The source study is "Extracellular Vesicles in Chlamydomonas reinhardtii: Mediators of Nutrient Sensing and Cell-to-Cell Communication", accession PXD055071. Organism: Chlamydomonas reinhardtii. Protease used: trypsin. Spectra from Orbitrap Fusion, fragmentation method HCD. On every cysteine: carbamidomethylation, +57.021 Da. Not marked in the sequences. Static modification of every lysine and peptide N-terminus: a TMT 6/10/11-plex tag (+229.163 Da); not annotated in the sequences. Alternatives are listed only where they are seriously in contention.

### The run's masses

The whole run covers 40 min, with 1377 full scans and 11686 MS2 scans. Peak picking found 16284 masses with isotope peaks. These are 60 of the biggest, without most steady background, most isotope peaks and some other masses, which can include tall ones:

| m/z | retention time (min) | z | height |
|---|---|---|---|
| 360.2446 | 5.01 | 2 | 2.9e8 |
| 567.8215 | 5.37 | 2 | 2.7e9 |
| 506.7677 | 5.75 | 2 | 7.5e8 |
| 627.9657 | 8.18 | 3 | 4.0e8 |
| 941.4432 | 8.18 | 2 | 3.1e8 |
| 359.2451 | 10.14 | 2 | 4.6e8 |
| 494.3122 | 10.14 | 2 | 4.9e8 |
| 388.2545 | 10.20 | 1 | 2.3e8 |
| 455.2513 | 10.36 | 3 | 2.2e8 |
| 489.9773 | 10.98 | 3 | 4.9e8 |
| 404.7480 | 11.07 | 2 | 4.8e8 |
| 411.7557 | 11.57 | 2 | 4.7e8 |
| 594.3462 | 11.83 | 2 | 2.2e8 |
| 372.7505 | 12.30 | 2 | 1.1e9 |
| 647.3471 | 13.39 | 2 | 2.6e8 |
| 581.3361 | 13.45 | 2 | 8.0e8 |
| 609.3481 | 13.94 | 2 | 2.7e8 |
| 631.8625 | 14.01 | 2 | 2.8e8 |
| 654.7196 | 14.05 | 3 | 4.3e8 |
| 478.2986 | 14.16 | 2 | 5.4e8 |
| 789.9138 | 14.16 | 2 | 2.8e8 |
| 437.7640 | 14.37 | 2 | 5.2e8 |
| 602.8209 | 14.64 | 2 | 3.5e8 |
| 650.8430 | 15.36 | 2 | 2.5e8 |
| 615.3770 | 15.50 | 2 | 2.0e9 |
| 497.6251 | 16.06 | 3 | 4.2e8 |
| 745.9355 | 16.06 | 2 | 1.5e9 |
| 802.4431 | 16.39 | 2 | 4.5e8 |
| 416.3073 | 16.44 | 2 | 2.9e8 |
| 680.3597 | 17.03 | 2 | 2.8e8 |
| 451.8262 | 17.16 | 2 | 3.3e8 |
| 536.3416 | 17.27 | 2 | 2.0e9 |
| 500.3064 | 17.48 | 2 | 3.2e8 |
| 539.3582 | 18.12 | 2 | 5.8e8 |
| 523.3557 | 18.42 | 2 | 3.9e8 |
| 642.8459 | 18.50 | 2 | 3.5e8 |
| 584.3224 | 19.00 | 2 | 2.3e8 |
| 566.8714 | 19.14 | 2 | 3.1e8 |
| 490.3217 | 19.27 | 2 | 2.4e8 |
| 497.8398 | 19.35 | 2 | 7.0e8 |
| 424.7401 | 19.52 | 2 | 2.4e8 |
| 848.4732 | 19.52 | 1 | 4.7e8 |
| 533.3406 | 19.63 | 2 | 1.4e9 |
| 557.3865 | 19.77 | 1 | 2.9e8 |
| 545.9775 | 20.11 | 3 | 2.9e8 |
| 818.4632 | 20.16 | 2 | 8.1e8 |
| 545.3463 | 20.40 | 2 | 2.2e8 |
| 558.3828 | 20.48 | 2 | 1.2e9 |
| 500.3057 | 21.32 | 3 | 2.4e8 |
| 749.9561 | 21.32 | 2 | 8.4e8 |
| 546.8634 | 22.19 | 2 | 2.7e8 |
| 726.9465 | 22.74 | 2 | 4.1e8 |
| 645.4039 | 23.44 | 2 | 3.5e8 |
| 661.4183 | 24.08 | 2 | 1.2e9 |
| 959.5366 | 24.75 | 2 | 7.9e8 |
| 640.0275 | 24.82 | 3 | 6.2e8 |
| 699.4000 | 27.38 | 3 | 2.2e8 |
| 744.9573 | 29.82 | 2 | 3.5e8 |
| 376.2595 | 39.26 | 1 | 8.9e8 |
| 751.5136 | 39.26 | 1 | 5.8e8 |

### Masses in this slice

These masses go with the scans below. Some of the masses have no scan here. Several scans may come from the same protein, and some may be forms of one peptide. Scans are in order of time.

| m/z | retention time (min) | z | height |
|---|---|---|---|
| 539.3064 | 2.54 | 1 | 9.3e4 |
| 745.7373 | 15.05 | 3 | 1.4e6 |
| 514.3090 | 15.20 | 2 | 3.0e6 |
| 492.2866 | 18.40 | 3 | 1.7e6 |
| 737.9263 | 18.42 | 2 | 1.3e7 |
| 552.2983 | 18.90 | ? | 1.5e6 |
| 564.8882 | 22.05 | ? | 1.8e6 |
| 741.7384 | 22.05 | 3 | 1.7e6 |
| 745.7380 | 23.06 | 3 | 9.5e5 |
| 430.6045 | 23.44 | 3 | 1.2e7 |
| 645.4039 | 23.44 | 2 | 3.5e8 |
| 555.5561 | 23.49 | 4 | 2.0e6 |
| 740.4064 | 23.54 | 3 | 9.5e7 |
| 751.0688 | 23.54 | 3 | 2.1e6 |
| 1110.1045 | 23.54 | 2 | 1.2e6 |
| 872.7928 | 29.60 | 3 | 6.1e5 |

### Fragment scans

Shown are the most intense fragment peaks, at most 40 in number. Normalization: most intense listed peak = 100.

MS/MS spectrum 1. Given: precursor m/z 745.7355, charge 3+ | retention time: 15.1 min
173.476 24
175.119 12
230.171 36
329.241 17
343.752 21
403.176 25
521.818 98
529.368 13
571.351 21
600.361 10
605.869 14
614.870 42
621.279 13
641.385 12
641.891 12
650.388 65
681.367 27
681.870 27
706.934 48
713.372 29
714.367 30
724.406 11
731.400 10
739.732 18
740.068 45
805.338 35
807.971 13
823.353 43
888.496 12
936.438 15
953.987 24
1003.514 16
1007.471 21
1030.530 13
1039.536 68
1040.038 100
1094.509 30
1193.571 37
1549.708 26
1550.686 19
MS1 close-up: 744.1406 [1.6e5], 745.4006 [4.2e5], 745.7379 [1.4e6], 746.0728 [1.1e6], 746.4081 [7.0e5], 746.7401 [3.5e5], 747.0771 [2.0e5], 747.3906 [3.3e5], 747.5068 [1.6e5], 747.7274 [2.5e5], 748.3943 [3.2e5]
Candidate peptides:
  VKPGSDVSALW[+15.9949]CQTGR: 0.90
Peak labels:
173.476 24 none
175.119 12 y1
230.171 36 cleaved tag
329.241 17 b1
343.752 21 b2(2+)
403.176 25 y6-H2O(2+)
521.818 98 b6(2+)
529.368 13 none
571.351 21 b7(2+)
600.361 10 none
605.869 14 b8-H2O(2+)
614.870 42 b8(2+)
621.279 13 y5
641.385 12 b9-H2O(2+)
641.891 12 b9-H2O(2+) M+1
650.388 65 b9(2+)
681.367 27 none
681.870 27 none
706.934 48 b10(2+)
713.372 29 none
714.367 30 none
724.406 11 none
731.400 10 none
739.732 18 p-H2O(3+)
740.068 45 p-NH3(3+)
805.338 35 y6-H2O
807.971 13 b11(2+)
823.353 43 y6
888.496 12 none
936.438 15 y7
953.987 24 y15(2+)
1003.514 16 none
1007.471 21 y8
1030.530 13 none
1039.536 68 none
1040.038 100 none
1094.509 30 y9
1193.571 37 y10
1549.708 26 y14
1550.686 19 none

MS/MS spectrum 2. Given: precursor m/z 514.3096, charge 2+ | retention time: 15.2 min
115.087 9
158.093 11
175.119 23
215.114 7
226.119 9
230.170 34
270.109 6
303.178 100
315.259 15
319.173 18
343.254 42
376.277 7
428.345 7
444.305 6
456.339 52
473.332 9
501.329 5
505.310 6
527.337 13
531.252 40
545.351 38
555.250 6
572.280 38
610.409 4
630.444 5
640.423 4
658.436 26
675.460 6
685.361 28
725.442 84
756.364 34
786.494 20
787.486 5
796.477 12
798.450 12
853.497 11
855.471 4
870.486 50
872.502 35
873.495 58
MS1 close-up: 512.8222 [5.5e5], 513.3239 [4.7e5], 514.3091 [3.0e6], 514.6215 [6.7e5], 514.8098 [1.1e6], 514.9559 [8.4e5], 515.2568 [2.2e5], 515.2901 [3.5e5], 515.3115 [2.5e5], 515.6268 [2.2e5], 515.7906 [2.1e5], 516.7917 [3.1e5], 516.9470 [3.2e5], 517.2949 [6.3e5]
Candidate peptides:
  LLPGDAGR: 0.99
Peak labels:
115.087 9 none
158.093 11 y1-NH3
175.119 23 y1
215.114 7 y2-NH3
226.119 9 none
230.170 34 cleaved tag
270.109 6 PGD internal
303.178 100 y3
315.259 15 a1
319.173 18 none
343.254 42 b1
376.277 7 none
428.345 7 a2
444.305 6 none
456.339 52 b2
473.332 9 none
501.329 5 none
505.310 6 none
527.337 13 none
531.252 40 none
545.351 38 none
555.250 6 y6-NH3
572.280 38 y6
610.409 4 b4
630.444 5 none
640.423 4 none
658.436 26 none
675.460 6 none
685.361 28 y7
725.442 84 b5
756.364 34 none
786.494 20 none
787.486 5 none
796.477 12 b6
798.450 12 none
853.497 11 b7
855.471 4 none
870.486 50 none
872.502 35 none
873.495 58 none

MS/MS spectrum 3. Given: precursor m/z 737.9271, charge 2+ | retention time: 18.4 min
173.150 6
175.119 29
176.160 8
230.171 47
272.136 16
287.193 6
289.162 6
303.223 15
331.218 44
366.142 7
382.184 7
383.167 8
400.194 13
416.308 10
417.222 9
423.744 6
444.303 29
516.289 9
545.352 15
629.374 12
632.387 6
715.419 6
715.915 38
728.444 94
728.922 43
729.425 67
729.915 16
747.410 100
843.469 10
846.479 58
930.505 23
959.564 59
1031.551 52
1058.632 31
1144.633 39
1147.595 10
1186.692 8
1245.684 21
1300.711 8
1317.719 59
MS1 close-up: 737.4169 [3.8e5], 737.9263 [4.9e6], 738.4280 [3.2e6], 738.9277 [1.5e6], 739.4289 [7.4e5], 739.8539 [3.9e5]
Candidate peptides:
  TITSDVLVQNR: 0.99
Peak labels:
173.150 6 none
175.119 29 y1
176.160 8 none
230.171 47 cleaved tag
272.136 16 y2-NH3
287.193 6 none
289.162 6 y2
303.223 15 a1
331.218 44 b1
366.142 7 none
382.184 7 none
383.167 8 none
400.194 13 y3-NH3
416.308 10 a2
417.222 9 y3
423.744 6 none
444.303 29 b2
516.289 9 y4
545.352 15 b3
629.374 12 y5
632.387 6 b4
715.419 6 none
715.915 38 none
728.444 94 y6
728.922 43 p-H2O(2+)
729.425 67 p-H2O(2+) M+1
729.915 16 none
747.410 100 b5
843.469 10 y7
846.479 58 b6
930.505 23 y8
959.564 59 b7
1031.551 52 y9
1058.632 31 b8
1144.633 39 y10
1147.595 10 none
1186.692 8 b9
1245.684 21 none
1300.711 8 none
1317.719 59 none

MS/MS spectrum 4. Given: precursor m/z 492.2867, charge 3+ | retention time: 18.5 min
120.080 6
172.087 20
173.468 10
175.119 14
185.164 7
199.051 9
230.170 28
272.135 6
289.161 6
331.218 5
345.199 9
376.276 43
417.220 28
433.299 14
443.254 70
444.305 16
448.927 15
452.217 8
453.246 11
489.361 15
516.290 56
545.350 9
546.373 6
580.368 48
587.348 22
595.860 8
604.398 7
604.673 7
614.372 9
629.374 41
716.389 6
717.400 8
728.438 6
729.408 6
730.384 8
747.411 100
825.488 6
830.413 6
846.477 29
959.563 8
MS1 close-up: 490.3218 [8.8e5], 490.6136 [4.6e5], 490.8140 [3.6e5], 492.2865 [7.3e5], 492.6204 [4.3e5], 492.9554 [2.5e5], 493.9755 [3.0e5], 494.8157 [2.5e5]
Same neutral mass as scan 3, in a different charge state and at about the same time. The peaks in common include that scan's b6, b7, y1, y2, y3, y4, y5 and y6.
Candidate peptides:
  TITSDVLVQNR: 0.99
Peak labels:
120.080 6 none
172.087 20 none
173.468 10 none
175.119 14 y1
185.164 7 none
199.051 9 none
230.170 28 cleaved tag
272.135 6 y2-NH3
289.161 6 y2
331.218 5 b1
345.199 9 none
376.276 43 none
417.220 28 y3
433.299 14 none
443.254 70 none
444.305 16 b2
448.927 15 none
452.217 8 none
453.246 11 none
489.361 15 none
516.290 56 y4
545.350 9 b3
546.373 6 none
580.368 48 none
587.348 22 none
595.860 8 none
604.398 7 none
604.673 7 none
614.372 9 b4-H2O
629.374 41 y5
716.389 6 none
717.400 8 none
728.438 6 y6
729.408 6 none
730.384 8 none
747.411 100 b5
825.488 6 none
830.413 6 none
846.477 29 b6
959.563 8 b7

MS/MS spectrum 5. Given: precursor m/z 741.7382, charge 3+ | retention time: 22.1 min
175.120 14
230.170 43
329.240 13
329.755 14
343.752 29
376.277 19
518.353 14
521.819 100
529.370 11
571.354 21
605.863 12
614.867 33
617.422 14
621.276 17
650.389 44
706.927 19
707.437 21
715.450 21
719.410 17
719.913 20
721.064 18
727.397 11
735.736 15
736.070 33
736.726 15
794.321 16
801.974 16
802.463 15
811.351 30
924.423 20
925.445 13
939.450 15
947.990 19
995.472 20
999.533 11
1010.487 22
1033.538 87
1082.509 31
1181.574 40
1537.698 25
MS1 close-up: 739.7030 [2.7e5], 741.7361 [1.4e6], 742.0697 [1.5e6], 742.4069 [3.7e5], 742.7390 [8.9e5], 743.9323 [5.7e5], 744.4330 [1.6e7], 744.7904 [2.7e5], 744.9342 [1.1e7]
Compared with scan 1, this peptide measures about 11.99 Da lighter. Recurring here: that scan's b2(2+), b6(2+), b7(2+), b8(2+), b9(2+), b10(2+), y1 and y5. Moved by the same mass, divided by the ion's charge: scan 1's b11(2+) to 801.974, y6 to 811.351, y8 to 995.472, y9 to 1082.509, y10 to 1181.574.
Candidate peptides:
  VKPGSDVSALW[+3.9949]CQTGR: 0.90
Peak labels:
175.120 14 y1
230.170 43 cleaved tag
329.240 13 b1
329.755 14 none
343.752 29 b2(2+)
376.277 19 none
518.353 14 none
521.819 100 b6(2+)
529.370 11 none
571.354 21 b7(2+)
605.863 12 b8-H2O(2+)
614.867 33 b8(2+)
617.422 14 none
621.276 17 y5
650.389 44 b9(2+)
706.927 19 b10(2+)
707.437 21 none
715.450 21 none
719.410 17 none
719.913 20 none
721.064 18 none
727.397 11 none
735.736 15 p-H2O(3+)
736.070 33 p-NH3(3+)
736.726 15 none
794.321 16 y6-NH3
801.974 16 b11(2+)
802.463 15 none
811.351 30 y6
924.423 20 y7
925.445 13 none
939.450 15 none
947.990 19 y15(2+)
995.472 20 y8
999.533 11 none
1010.487 22 none
1033.538 87 none
1082.509 31 y9
1181.574 40 y10
1537.698 25 y14

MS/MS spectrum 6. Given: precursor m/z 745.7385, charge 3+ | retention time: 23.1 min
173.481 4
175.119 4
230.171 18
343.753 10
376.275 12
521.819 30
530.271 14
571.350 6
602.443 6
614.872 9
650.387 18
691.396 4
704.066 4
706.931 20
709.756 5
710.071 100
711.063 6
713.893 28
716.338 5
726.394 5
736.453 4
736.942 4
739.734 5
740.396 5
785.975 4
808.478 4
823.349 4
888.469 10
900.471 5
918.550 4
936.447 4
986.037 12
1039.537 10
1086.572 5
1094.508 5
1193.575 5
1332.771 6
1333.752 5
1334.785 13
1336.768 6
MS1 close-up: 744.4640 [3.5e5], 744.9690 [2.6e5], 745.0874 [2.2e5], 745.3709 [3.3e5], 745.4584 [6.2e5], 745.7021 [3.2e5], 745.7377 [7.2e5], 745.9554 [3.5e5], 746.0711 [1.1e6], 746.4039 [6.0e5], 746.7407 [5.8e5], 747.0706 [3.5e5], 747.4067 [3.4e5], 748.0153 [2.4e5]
Candidate peptides:
  VKPGSDVSALW[+15.9949]CQTGR: 0.35
Peak labels:
173.481 4 none
175.119 4 y1
230.171 18 cleaved tag
343.753 10 b2(2+)
376.275 12 none
521.819 30 b6(2+)
530.271 14 none
571.350 6 b7(2+)
602.443 6 none
614.872 9 b8(2+)
650.387 18 b9(2+)
691.396 4 none
704.066 4 none
706.931 20 b10(2+)
709.756 5 none
710.071 100 none
711.063 6 none
713.893 28 none
716.338 5 none
726.394 5 none
736.453 4 none
736.942 4 none
739.734 5 p-H2O(3+)
740.396 5 none
785.975 4 none
808.478 4 none
823.349 4 y6
888.469 10 none
900.471 5 none
918.550 4 none
936.447 4 y7
986.037 12 none
1039.537 10 none
1086.572 5 none
1094.508 5 y9
1193.575 5 y10
1332.771 6 none
1333.752 5 none
1334.785 13 none
1336.768 6 none

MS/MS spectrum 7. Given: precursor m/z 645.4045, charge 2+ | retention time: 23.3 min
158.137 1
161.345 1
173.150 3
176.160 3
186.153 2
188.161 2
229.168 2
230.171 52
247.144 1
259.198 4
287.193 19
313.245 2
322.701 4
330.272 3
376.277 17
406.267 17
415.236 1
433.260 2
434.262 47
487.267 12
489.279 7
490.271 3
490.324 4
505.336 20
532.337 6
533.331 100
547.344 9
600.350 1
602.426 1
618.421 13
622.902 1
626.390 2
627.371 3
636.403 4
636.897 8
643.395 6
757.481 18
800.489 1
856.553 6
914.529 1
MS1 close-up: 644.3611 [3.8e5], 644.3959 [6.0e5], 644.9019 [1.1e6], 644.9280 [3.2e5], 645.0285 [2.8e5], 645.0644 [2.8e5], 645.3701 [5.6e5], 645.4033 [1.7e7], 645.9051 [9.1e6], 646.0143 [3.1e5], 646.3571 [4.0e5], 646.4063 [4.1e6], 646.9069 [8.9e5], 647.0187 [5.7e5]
Candidate peptides:
  GFVIPGNK: 0.99
Peak labels:
158.137 1 none
161.345 1 none
173.150 3 none
176.160 3 none
186.153 2 none
188.161 2 none
229.168 2 none
230.171 52 cleaved tag
247.144 1 FV internal
259.198 4 a1
287.193 19 b1
313.245 2 none
322.701 4 y4(2+)
330.272 3 none
376.277 17 y1
406.267 17 a2
415.236 1 none
433.260 2 none
434.262 47 b2
487.267 12 none
489.279 7 none
490.271 3 none
490.324 4 y2
505.336 20 a3
532.337 6 none
533.331 100 b3
547.344 9 y3
600.350 1 none
602.426 1 none
618.421 13 none
622.902 1 none
626.390 2 y4-H2O
627.371 3 y4-NH3
636.403 4 p-H2O(2+)
636.897 8 p-NH3(2+)
643.395 6 none
757.481 18 y5
800.489 1 b6
856.553 6 y6
914.529 1 b7

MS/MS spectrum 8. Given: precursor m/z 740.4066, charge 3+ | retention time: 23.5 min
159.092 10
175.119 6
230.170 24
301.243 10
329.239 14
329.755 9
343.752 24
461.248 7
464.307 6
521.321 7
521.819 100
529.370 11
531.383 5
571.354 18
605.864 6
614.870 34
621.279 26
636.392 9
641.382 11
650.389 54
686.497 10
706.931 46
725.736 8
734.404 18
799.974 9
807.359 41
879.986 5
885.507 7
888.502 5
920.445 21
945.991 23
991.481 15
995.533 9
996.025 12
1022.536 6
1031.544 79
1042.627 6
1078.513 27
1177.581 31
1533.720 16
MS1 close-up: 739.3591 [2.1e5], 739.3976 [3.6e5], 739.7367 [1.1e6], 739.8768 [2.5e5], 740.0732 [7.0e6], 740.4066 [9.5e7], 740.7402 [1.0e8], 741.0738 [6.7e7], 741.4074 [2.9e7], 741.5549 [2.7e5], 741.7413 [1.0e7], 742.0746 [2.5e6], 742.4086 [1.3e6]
Compared with scan 5, this peptide measures about 3.99 Da lighter. Recurring here: that scan's b2(2+), b6(2+), b7(2+), b8(2+), b9(2+), b10(2+), y1 and y5. Shifted by that mass, divided by the ion's charge: that scan's b11(2+) to 799.974, y6 to 807.359, y7 to 920.445, y8 to 991.481, y9 to 1078.513.
Candidate peptides:
  VKPGSDVSALWCQTGR: 0.99
Peak labels:
159.092 10 imm(W)
175.119 6 y1
230.170 24 cleaved tag
301.243 10 a1
329.239 14 b1
329.755 9 none
343.752 24 b2(2+)
461.248 7 y4
464.307 6 b5(2+)
521.321 7 none
521.819 100 b6(2+)
529.370 11 none
531.383 5 none
571.354 18 b7(2+)
605.864 6 b8-H2O(2+)
614.870 34 b8(2+)
621.279 26 y5
636.392 9 none
641.382 11 b9-H2O(2+)
650.389 54 b9(2+)
686.497 10 b2
706.931 46 b10(2+)
725.736 8 none
734.404 18 p-H2O(3+)
799.974 9 b11(2+)
807.359 41 y6
879.986 5 b12(2+)
885.507 7 none
888.502 5 none
920.445 21 y7
945.991 23 y15(2+)
991.481 15 y8
995.533 9 none
996.025 12 none
1022.536 6 none
1031.544 79 none
1042.627 6 b6
1078.513 27 y9
1177.581 31 y10
1533.720 16 y14

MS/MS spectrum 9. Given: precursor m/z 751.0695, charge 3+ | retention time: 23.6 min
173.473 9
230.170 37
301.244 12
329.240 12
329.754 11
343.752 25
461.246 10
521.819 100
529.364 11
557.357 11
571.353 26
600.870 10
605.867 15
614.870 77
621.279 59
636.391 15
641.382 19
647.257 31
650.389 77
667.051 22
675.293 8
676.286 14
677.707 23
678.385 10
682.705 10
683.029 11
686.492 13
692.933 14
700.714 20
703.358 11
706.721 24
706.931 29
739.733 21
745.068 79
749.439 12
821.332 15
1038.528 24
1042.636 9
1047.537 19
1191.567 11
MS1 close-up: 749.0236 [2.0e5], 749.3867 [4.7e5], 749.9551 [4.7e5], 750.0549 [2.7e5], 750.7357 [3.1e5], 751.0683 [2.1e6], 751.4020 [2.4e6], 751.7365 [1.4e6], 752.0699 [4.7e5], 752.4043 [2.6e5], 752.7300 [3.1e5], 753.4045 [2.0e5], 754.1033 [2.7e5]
Compared with scan 8, this peptide measures about 31.99 Da heavier. The peaks in common include that scan's b6, b6(2+), b7(2+), b8(2+), b9(2+), b10(2+), y4 and y5.
Candidate peptides:
  VKPGSDVSALW[+31.9898]CQTGR: 0.90
Peak labels:
173.473 9 none
230.170 37 cleaved tag
301.244 12 a1
329.240 12 b1
329.754 11 none
343.752 25 b2(2+)
461.246 10 y4
521.819 100 b6(2+)
529.364 11 none
557.357 11 none
571.353 26 b7(2+)
600.870 10 none
605.867 15 b8-H2O(2+)
614.870 77 b8(2+)
621.279 59 y5
636.391 15 none
641.382 19 b9-H2O(2+)
647.257 31 none
650.389 77 b9(2+)
667.051 22 none
675.293 8 none
676.286 14 none
677.707 23 none
678.385 10 none
682.705 10 none
683.029 11 none
686.492 13 b2
692.933 14 none
700.714 20 none
703.358 11 none
706.721 24 none
706.931 29 b10(2+)
739.733 21 none
745.068 79 p-H2O(3+)
749.439 12 none
821.332 15 y6-H2O
1038.528 24 none
1042.636 9 b6
1047.537 19 none
1191.567 11 y10-H2O

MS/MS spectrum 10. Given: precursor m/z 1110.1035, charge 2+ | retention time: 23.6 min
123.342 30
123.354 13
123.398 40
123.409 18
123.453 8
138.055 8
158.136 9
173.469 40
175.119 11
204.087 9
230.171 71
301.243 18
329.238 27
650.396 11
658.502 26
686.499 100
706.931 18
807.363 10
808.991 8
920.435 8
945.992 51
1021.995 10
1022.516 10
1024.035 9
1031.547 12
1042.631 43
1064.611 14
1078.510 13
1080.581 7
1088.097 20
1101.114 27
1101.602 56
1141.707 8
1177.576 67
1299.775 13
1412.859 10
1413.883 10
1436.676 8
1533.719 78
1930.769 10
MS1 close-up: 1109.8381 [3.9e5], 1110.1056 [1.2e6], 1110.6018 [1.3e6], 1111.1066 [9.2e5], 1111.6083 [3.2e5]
The same neutral mass as scan 8, in a different charge state and at about the same time. The peaks in common include scan 8's b10(2+), y1, y6, y7, y9, y10, y14 and y15(2+).
Candidate peptides:
  VKPGSDVSALWCQTGR: 0.99
Peak labels:
123.342 30 none
123.354 13 none
123.398 40 none
123.409 18 none
123.453 8 none
138.055 8 none
158.136 9 none
173.469 40 none
175.119 11 y1
204.087 9 none
230.171 71 cleaved tag
301.243 18 a1
329.238 27 b1
650.396 11 b9(2+)
658.502 26 a2
686.499 100 b2
706.931 18 b10(2+)
807.363 10 y6
808.991 8 none
920.435 8 y7
945.992 51 y15(2+)
1021.995 10 none
1022.516 10 none
1024.035 9 none
1031.547 12 none
1042.631 43 b6
1064.611 14 none
1078.510 13 y9
1080.581 7 none
1088.097 20 none
1101.114 27 p-H2O(2+)
1101.602 56 p-NH3(2+)
1141.707 8 b7
1177.576 67 y10
1299.775 13 b9
1412.859 10 b10
1413.883 10 none
1436.676 8 y13
1533.719 78 y14
1930.769 10 none

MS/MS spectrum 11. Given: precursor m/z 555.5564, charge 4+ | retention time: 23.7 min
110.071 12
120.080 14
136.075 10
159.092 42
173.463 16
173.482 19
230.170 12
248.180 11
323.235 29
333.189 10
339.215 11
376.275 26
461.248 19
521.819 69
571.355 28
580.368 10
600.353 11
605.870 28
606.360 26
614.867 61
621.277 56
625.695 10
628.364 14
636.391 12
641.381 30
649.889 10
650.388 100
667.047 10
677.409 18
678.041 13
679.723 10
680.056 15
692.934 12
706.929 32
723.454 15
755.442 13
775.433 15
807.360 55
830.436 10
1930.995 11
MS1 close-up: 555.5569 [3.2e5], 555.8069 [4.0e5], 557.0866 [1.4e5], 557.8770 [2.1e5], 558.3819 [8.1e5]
Same neutral mass as scan 8, at another charge and at about the same time. The peaks in common include scan 8's b6(2+), b7(2+), b8(2+), b9(2+), b10(2+), y4, y5 and y6.
Candidate peptides:
  VKPGSDVSALWCQTGR: 0.99
Peak labels:
110.071 12 none
120.080 14 none
136.075 10 none
159.092 42 imm(W)
173.463 16 none
173.482 19 none
230.170 12 cleaved tag
248.180 11 none
323.235 29 none
333.189 10 y3
339.215 11 none
376.275 26 none
461.248 19 y4
521.819 69 b6(2+)
571.355 28 b7(2+)
580.368 10 none
600.353 11 none
605.870 28 b8-H2O(2+)
606.360 26 b8-NH3(2+)
614.867 61 b8(2+)
621.277 56 y5
625.695 10 none
628.364 14 none
636.391 12 none
641.381 30 b9-H2O(2+)
649.889 10 none
650.388 100 b9(2+)
667.047 10 none
677.409 18 none
678.041 13 none
679.723 10 none
680.056 15 none
692.934 12 none
706.929 32 b10(2+)
723.454 15 none
755.442 13 none
775.433 15 none
807.360 55 y6
830.436 10 none
1930.995 11 none

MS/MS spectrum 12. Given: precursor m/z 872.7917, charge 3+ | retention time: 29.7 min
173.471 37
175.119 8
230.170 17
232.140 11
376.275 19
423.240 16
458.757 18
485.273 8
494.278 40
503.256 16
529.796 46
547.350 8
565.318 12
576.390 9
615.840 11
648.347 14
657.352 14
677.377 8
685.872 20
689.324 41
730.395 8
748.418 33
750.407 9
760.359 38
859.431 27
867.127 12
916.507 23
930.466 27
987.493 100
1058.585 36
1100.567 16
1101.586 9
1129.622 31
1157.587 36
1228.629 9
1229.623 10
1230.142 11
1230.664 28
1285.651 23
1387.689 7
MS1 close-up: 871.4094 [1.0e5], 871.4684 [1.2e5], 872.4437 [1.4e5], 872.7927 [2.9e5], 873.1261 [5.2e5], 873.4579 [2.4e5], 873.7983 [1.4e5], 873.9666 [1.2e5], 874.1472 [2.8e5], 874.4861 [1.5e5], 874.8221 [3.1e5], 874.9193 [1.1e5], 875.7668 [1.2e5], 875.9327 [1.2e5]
Candidate peptides:
  LGFGSGPAAAATTGAGLGAVAGEAAEGR: 0.99
Peak labels:
173.471 37 none
175.119 8 y1
230.170 17 cleaved tag
232.140 11 y2
376.275 19 none
423.240 16 none
458.757 18 none
485.273 8 none
494.278 40 none
503.256 16 y5
529.796 46 none
547.350 8 b3
565.318 12 none
576.390 9 none
615.840 11 none
648.347 14 none
657.352 14 none
677.377 8 none
685.872 20 none
689.324 41 y7
730.395 8 none
748.418 33 b6
750.407 9 none
760.359 38 y8
859.431 27 y9
867.127 12 p-NH3(3+)
916.507 23 b8
930.466 27 y10
987.493 100 y11
1058.585 36 b10
1100.567 16 y12
1101.586 9 none
1129.622 31 b11
1157.587 36 y13
1228.629 9 y14
1229.623 10 y14 M+1
1230.142 11 none
1230.664 28 b12
1285.651 23 y15
1387.689 7 none

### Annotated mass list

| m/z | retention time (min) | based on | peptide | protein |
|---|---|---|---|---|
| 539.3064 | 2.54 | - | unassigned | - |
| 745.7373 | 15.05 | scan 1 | VKPGSDVSALW[+15.9949]CQTGR | Hydroxyproline-rich cell wall protein (A0A2K3CSD7) |
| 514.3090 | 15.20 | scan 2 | LLPGDAGR | Polycystin cation channel PKD1/PKD2 domain-containing protein (A0A2K3D706) |
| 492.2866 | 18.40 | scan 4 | TITSDVLVQNR | Hydroxyproline-rich cell wall protein (A0A2K3CSD7) |
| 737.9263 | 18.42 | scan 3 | TITSDVLVQNR | Hydroxyproline-rich cell wall protein (A0A2K3CSD7) |
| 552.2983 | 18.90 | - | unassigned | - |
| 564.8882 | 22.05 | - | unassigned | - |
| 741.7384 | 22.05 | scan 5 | VKPGSDVSALW[+3.9949]CQTGR | Hydroxyproline-rich cell wall protein (A0A2K3CSD7) |
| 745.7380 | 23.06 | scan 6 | VKPGSDVSALW[+15.9949]CQTGR (only a guess) | Hydroxyproline-rich cell wall protein (A0A2K3CSD7), if the peptide is right |
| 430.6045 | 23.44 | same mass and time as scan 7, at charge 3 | GFVIPGNK | Hydroxyproline-rich cell wall protein (A0A2K3CSD7) |
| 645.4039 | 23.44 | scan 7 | GFVIPGNK | Hydroxyproline-rich cell wall protein (A0A2K3CSD7) |
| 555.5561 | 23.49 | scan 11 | VKPGSDVSALWCQTGR | Hydroxyproline-rich cell wall protein (A0A2K3CSD7) |
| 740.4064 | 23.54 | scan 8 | VKPGSDVSALWCQTGR | Hydroxyproline-rich cell wall protein (A0A2K3CSD7) |
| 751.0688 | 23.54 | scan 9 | VKPGSDVSALW[+31.9898]CQTGR | Hydroxyproline-rich cell wall protein (A0A2K3CSD7) |
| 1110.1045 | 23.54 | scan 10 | VKPGSDVSALWCQTGR | Hydroxyproline-rich cell wall protein (A0A2K3CSD7) |
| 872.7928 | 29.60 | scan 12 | LGFGSGPAAAATTGAGLGAVAGEAAEGR | Polycystin cation channel PKD1/PKD2 domain-containing protein (A0A2K3D706) |

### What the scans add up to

- Scans 1, 3, 4, 5, 7, 8, 9, 10 and 11: 3 peptides of Hydroxyproline-rich cell wall protein (CHLRE_16g693600v5, A0A2K3CSD7). These scans cover residues 67-74, 134-144 and 160-175 of its 385 residues. Scan 6 may belong here too.
- Scans 2 and 12: 2 peptides of Polycystin cation channel PKD1/PKD2 domain-containing protein (CHLRE_12g539650v5, A0A2K3D706). These scans cover residues 2666-2673 and 4085-4112 of its 4828 residues.